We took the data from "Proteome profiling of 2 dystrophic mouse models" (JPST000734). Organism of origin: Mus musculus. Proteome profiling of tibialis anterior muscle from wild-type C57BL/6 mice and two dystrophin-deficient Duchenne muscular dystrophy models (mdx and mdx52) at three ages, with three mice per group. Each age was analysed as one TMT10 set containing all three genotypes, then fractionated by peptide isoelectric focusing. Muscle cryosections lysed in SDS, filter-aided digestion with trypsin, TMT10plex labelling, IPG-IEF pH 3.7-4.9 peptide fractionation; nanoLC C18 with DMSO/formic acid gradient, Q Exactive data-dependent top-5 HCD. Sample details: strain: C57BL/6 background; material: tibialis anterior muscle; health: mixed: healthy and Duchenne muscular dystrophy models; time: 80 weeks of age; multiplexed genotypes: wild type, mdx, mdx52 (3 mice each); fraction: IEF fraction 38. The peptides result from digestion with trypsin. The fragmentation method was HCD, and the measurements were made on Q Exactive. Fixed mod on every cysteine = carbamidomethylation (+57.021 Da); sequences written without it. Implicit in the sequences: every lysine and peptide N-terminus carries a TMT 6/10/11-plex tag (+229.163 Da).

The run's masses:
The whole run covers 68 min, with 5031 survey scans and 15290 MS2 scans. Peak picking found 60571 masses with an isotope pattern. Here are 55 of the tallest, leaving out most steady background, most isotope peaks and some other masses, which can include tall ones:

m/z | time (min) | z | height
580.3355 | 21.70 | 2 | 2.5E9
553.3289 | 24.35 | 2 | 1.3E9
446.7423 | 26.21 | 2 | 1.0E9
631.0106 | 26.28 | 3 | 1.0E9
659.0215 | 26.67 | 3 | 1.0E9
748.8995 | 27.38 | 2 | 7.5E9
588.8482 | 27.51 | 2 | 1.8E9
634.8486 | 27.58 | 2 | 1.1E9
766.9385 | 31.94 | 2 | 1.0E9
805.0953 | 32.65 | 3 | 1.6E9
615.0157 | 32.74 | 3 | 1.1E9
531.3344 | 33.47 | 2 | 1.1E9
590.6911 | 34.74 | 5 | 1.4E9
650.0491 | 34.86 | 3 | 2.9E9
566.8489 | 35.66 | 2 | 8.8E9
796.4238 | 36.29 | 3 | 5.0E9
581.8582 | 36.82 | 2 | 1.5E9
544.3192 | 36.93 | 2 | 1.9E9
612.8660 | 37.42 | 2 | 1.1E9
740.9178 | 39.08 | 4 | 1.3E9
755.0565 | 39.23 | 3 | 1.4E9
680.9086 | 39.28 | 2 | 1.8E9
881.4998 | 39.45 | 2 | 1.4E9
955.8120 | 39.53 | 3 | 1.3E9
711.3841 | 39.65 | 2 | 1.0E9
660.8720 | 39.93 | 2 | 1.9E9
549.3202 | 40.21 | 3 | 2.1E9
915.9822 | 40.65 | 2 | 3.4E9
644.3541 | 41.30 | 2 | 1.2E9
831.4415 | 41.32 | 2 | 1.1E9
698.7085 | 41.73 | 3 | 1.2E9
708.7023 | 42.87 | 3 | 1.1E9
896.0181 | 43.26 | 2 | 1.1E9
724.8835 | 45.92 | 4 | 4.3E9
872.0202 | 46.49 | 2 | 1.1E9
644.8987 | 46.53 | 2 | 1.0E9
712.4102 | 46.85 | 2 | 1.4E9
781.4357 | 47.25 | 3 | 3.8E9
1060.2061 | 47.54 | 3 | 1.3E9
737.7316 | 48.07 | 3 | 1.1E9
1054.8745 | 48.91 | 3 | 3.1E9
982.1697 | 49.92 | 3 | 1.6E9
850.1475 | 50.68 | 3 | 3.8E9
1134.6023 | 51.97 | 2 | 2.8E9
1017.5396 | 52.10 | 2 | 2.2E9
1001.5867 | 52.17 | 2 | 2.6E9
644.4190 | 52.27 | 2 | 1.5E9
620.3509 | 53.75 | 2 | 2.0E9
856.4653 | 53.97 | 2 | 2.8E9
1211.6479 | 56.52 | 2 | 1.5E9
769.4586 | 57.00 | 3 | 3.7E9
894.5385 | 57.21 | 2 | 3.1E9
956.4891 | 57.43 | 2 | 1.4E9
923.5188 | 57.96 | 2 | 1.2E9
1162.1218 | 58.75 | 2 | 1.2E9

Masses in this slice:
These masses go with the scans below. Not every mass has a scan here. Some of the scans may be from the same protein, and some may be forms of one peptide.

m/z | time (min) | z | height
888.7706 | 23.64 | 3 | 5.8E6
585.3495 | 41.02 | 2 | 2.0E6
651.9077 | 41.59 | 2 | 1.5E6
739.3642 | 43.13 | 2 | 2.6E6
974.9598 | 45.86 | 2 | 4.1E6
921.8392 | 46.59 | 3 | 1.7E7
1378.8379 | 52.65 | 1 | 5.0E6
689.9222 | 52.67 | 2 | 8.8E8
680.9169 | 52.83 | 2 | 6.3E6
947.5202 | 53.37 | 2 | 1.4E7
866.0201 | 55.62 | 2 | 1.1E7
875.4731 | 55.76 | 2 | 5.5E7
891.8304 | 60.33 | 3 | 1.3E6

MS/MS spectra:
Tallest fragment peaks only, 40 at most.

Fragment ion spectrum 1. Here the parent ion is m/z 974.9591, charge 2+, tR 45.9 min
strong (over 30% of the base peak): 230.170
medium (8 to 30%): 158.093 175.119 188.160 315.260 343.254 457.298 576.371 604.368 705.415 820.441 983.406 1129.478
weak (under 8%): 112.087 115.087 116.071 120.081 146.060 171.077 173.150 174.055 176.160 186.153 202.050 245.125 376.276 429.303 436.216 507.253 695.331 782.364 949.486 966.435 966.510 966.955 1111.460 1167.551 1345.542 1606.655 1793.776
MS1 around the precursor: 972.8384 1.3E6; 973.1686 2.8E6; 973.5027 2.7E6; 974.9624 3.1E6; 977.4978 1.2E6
Rank 1: LNFTDEW[Dioxidation]SSTASSSR
Confidence: 90%
From: DDB1- and CUL4-associated factor 6 (Dcaf6, Q9DC22)
Peaks accounted for: 175.12 is y_1, 436.22 is y_4, 507.25 is y_5, 695.33 is y_7, 782.36 is y_8, 1129.48 is y_10, 1345.54 is y_12, 1606.66 is y_14, 343.25 is b_1, 457.30 is b_2, 604.37 is b_3, 705.42 is b_4, 820.44 is b_5, 949.49 is b_6, 1167.55 is b_7, 158.09 is y_1-NH3, 245.13 is y_2-NH3, 983.41 is y_9-NH3, 1111.46 is y_10-H2O, 315.26 is a_1, 429.30 is a_2, 576.37 is a_3, 112.09 is Imm-R-NH3, 120.08 is Imm-F, 230.17 is whole tag

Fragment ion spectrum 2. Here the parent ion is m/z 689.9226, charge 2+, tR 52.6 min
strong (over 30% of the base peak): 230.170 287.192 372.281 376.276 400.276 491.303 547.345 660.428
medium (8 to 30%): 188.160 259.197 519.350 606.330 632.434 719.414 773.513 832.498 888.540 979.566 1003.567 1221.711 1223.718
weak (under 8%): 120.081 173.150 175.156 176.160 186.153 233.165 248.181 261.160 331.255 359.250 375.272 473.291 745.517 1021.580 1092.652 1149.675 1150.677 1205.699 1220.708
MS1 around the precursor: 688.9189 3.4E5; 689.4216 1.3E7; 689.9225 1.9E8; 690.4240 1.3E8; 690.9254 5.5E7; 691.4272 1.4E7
Rank 1: GLFIIDDK
Confidence: 99%
From: Peroxiredoxin-1 (Prdx1, P35700) (or a close relative)
Peaks accounted for: 376.28 is y_1, 491.30 is y_2, 606.33 is y_3, 719.41 is y_4, 832.50 is y_5, 979.57 is y_6, 1092.65 is y_7, 287.19 is b_1, 400.28 is b_2, 547.35 is b_3, 660.43 is b_4, 773.51 is b_5, 888.54 is b_6, 1003.57 is b_7, 359.25 is y_1-NH3, 473.29 is y_2-H2O, 259.20 is a_1, 372.28 is a_2, 519.35 is a_3, 632.43 is a_4, 745.52 is a_5, 233.17 is int(LF-CO), 261.16 is int(LF), 120.08 is Imm-F, 230.17 is whole tag

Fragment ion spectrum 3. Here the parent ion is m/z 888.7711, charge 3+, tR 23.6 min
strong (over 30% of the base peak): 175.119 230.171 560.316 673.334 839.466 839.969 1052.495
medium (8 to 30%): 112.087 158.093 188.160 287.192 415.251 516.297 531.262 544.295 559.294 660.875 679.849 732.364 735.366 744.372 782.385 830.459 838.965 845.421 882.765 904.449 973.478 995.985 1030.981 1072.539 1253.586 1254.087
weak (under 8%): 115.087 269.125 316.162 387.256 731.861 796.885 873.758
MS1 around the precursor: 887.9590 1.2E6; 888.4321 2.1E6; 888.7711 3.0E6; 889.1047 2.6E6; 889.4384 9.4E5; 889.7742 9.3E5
Rank 1: GQEEATQTTMREPAATGDVQGTR via the M+1 peak
Confidence: 99%
From: Xin actin-binding repeat-containing protein 1 (Xirp1, O70373)
Peaks accounted for: 175.12 is y_1, 560.32 is y_5, 732.36 is y_7, 904.45 is y_9, 1072.54 is y_11, 995.99 is y_19(2+), 287.19 is b_1, 415.25 is b_2, 544.30 is b_3, 673.33 is b_4, 744.37 is b_5, 845.42 is b_6, 973.48 is b_7, 731.86 is b_11(2+), 1052.50 is b_18(2+), 158.09 is y_1-NH3, 316.16 is y_3-NH3, 387.26 is a_2, 516.30 is a_3, 882.77 is precursor-NH3(3+), 112.09 is Imm-R-NH3, 230.17 is whole tag

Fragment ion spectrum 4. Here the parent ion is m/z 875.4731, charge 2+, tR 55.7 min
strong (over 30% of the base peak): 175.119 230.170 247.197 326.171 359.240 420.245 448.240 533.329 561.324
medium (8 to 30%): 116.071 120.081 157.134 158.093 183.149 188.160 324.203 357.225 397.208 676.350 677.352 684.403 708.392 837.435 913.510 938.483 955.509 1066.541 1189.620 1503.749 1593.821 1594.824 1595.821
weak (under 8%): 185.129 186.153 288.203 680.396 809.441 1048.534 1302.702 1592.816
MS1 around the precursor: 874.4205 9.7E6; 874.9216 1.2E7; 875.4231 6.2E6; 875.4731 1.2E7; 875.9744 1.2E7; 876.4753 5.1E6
Rank 1: W[Dioxidation]IFETQPLDAIR
Confidence: 90%
From: Xin actin-binding repeat-containing protein 1 (Xirp1, O70373)
Peaks accounted for: 175.12 is y_1, 288.20 is y_2, 359.24 is y_3, 684.40 is y_6, 913.51 is y_8, 1189.62 is y_10, 1302.70 is y_11, 448.24 is b_1, 561.32 is b_2, 708.39 is b_3, 837.44 is b_4, 938.48 is b_5, 1066.54 is b_6, 158.09 is y_1-NH3, 1048.53 is b_6-H2O, 420.25 is a_1, 533.33 is a_2, 680.40 is a_3, 809.44 is a_4, 157.13 is int(AI-CO), 185.13 is int(AI), 326.17 is int(PLD), 397.21 is int(PLDA), 120.08 is Imm-F, 230.17 is whole tag

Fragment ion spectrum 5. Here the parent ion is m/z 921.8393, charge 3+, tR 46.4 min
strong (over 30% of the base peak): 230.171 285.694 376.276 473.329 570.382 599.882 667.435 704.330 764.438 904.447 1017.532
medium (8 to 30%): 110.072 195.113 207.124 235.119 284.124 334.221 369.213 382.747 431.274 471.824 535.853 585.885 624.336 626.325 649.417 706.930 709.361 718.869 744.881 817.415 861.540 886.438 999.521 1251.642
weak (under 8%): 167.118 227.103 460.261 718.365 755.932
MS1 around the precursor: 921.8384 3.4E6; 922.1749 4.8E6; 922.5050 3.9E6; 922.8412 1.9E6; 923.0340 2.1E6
Rank 1: TEEDLSLPHPSAPEGLPPPPPK
Confidence: 99%
From: Xin actin-binding repeat-containing protein 1 (Xirp1, O70373)
Peaks accounted for: 376.28 is y_1, 473.33 is y_2, 570.38 is y_3, 285.69 is y_3(2+), 667.44 is y_4, 334.22 is y_4(2+), 382.75 is y_5(2+), 861.54 is y_6, 431.27 is y_6(2+), 460.26 is b_2, 704.33 is b_4, 817.42 is b_5, 904.45 is b_6, 1017.53 is b_7, 1251.64 is b_9, 626.33 is b_9(2+), 718.37 is b_11(2+), 886.44 is b_6-H2O, 999.52 is b_7-H2O, 709.36 is b_11-H2O(2+), 744.88 is b_12-H2O(2+), 167.12 is int(PP-CO), 195.11 is int(PP), 207.12 is int(PH-CO), 227.10 is int(PE), 235.12 is int(PH), 284.12 is int(PEG), 110.07 is Imm-H, 230.17 is whole tag, 718.87 is b_11(2+) 13C

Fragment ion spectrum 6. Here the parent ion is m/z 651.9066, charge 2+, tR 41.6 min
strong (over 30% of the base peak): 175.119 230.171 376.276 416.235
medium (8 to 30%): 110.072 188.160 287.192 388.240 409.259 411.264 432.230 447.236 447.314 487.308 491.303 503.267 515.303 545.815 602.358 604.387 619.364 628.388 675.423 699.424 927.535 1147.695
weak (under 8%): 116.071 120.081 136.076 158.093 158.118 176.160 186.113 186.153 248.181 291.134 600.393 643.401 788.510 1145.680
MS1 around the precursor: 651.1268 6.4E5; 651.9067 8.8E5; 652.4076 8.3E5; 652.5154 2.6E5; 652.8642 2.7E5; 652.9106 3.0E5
Rank 1: GEVIALDK
Confidence: 99%
From: tRNA (cytosine(72)-C(5))-methyltransferase NSUN6 (Nsun6, Q7TS68)
Peaks accounted for: 376.28 is y_1, 491.30 is y_2, 604.39 is y_3, 675.42 is y_4, 788.51 is y_5, 287.19 is b_1, 416.24 is b_2, 515.30 is b_3, 628.39 is b_4, 699.42 is b_5, 927.54 is b_7, 388.24 is a_2, 487.31 is a_3, 600.39 is a_4, 230.17 is whole tag

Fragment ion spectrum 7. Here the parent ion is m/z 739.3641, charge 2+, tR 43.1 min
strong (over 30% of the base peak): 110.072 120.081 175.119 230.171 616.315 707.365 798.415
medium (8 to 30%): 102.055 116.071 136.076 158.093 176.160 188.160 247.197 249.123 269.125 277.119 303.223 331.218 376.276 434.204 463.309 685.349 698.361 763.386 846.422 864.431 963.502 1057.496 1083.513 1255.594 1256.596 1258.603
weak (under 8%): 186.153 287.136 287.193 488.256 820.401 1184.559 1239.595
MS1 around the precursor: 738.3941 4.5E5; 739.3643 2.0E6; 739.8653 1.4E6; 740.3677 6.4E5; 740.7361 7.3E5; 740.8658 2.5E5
Rank 1: TM[Oxidation]SDFTVFER
Confidence: 90%
From: GATOR2 complex protein MIOS (Mios, Q8VE19)
Peaks accounted for: 175.12 is y_1, 798.42 is y_6, 331.22 is b_1, 158.09 is y_1-NH3, 287.14 is y_2-NH3, 434.20 is y_3-NH3, 1083.51 is y_9-CH4SO, 616.32 is b_4-CH4SO, 763.39 is b_5-CH4SO, 864.43 is b_6-CH4SO, 963.50 is b_7-CH4SO, 303.22 is a_1, 707.37 is precursor-CH4SO(2+), 102.06 is Imm-E, 120.08 is Imm-F, 230.17 is whole tag

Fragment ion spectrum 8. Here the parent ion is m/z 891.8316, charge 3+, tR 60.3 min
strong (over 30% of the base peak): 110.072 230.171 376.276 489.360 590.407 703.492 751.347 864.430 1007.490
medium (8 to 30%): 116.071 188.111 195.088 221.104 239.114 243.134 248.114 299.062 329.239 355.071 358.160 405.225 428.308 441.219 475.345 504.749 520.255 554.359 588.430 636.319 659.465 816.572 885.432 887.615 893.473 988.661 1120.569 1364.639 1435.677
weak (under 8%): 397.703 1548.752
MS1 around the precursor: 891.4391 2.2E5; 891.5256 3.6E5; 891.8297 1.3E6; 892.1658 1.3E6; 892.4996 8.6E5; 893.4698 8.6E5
Rank 1: YNEDLE[Methyl]LEDAIHTAILTLK
Confidence: 90%
From: Proteasome subunit alpha type-2 (Psma2, P49722)
Peaks accounted for: 376.28 is y_1, 489.36 is y_2, 590.41 is y_3, 703.49 is y_4, 816.57 is y_5, 887.62 is y_6, 988.66 is y_7, 636.32 is b_3, 751.35 is b_4, 864.43 is b_5, 1007.49 is b_6, 1120.57 is b_7, 1364.64 is b_9, 1435.68 is b_10, 1548.75 is b_11, 554.36 is y_8-H2O(2+), 885.43 is b_13-NH3(2+), 221.10 is int(HT-H2O), 239.11 is int(HT), 243.13 is int(LE), 358.16 is int(EDL), 110.07 is Imm-H, 230.17 is whole tag

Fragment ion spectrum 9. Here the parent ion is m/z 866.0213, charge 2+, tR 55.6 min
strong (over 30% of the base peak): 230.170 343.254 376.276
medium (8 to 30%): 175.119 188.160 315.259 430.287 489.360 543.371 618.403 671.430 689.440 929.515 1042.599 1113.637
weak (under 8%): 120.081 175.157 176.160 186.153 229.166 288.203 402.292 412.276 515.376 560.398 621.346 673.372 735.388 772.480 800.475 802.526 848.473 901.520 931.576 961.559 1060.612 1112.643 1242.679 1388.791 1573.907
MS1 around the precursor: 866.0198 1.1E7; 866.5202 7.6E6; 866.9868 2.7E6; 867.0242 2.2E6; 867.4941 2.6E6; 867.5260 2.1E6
Rank 1: LSLQEELAELK
Confidence: 99%
From: Golgin subfamily A member 4 (Golga4, Q91VW5)
Peaks accounted for: 376.28 is y_1, 489.36 is y_2, 618.40 is y_3, 689.44 is y_4, 802.53 is y_5, 931.58 is y_6, 1060.61 is y_7, 1388.79 is y_10, 343.25 is b_1, 430.29 is b_2, 543.37 is b_3, 671.43 is b_4, 800.48 is b_5, 929.52 is b_6, 1042.60 is b_7, 1113.64 is b_8, 1242.68 is b_9, 412.28 is b_2-H2O, 315.26 is a_1, 402.29 is a_2, 515.38 is a_3, 772.48 is a_5, 901.52 is a_6, 230.17 is whole tag

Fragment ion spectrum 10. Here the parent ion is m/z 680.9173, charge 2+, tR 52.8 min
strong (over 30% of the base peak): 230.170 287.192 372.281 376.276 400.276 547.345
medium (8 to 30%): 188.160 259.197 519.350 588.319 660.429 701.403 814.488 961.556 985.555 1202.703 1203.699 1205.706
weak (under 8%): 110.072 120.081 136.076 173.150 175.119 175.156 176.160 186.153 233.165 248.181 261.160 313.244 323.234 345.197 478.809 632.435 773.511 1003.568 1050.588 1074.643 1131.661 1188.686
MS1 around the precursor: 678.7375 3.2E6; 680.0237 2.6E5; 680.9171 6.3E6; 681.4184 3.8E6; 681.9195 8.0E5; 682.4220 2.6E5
Rank 1: GLFIIDD[Dehydrated]K
Confidence: 45%
Not ruled out: GLFIID[Dehydrated]DK (45%)
From: Peroxiredoxin-1 (Prdx1, P35700) (or a close relative)
Peaks accounted for (top candidate): 376.28 is y_1, 588.32 is y_3, 701.40 is y_4, 814.49 is y_5, 961.56 is y_6, 1074.64 is y_7, 287.19 is b_1, 400.28 is b_2, 547.35 is b_3, 660.43 is b_4, 773.51 is b_5, 985.56 is b_7, 259.20 is a_1, 372.28 is a_2, 519.35 is a_3, 632.44 is a_4, 233.17 is int(LF-CO), 261.16 is int(LF), 120.08 is Imm-F, 230.17 is whole tag

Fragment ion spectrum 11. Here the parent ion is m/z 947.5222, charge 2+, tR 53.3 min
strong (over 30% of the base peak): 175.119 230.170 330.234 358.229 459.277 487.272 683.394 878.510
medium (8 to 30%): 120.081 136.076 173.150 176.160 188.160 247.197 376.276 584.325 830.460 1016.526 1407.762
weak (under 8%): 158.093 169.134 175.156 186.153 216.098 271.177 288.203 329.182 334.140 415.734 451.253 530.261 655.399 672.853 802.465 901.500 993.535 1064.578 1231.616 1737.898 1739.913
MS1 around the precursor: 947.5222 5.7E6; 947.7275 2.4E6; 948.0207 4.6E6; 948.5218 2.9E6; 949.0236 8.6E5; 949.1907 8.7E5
Rank 1: QEPVFADTNLYVLR
Confidence: 99%
From: Histone-lysine N-methyltransferase Smyd1 (Smyd1, P97443)
Peaks accounted for: 175.12 is y_1, 288.20 is y_2, 878.51 is y_7, 993.54 is y_8, 1064.58 is y_9, 1407.76 is y_12, 358.23 is b_1, 487.27 is b_2, 584.33 is b_3, 683.39 is b_4, 830.46 is b_5, 901.50 is b_6, 1016.53 is b_7, 1231.62 is b_9, 158.09 is y_1-NH3, 271.18 is y_2-NH3, 330.23 is a_1, 459.28 is a_2, 655.40 is a_4, 802.47 is a_5, 216.10 is int(TN), 329.18 is int(TNL), 334.14 is int(FAD), 530.26 is int(PVFAD), 120.08 is Imm-F, 136.08 is Imm-Y, 230.17 is whole tag

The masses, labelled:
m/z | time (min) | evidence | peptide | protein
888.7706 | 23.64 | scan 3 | GQEEATQTTMREPAATGDVQGTR via the M+1 peak | Xirp1
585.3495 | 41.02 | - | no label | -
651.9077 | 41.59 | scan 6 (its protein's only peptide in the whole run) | GEVIALDK | Nsun6 (rests on one peptide)
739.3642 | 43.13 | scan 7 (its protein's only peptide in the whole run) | TM[Oxidation]SDFTVFER | Mios (rests on one peptide)
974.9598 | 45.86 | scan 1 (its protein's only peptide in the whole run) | LNFTDEW[Dioxidation]SSTASSSR | Dcaf6 (rests on one peptide)
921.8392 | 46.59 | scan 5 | TEEDLSLPHPSAPEGLPPPPPK | Xirp1
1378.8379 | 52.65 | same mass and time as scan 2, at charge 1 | GLFIIDDK | Prdx1 (or a close relative)
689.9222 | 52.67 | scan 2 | GLFIIDDK | Prdx1 (or a close relative)
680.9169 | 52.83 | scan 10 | GLFIIDD[Dehydrated]K (site uncertain) | Prdx1 (or a close relative)
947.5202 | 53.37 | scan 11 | QEPVFADTNLYVLR | Smyd1
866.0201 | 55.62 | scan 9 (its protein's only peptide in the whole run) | LSLQEELAELK | Golga4 (rests on one peptide)
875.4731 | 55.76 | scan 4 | W[Dioxidation]IFETQPLDAIR | Xirp1
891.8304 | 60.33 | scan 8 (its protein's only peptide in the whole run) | YNEDLE[Methyl]LEDAIHTAILTLK | Psma2 (rests on one peptide)

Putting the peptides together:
- Scans 3, 4 and 5: 3 peptides of Xin actin-binding repeat-containing protein 1 (Xirp1, O70373). These scans cover residues 18-39, 170-192 and 309-320 of its 1129 residues.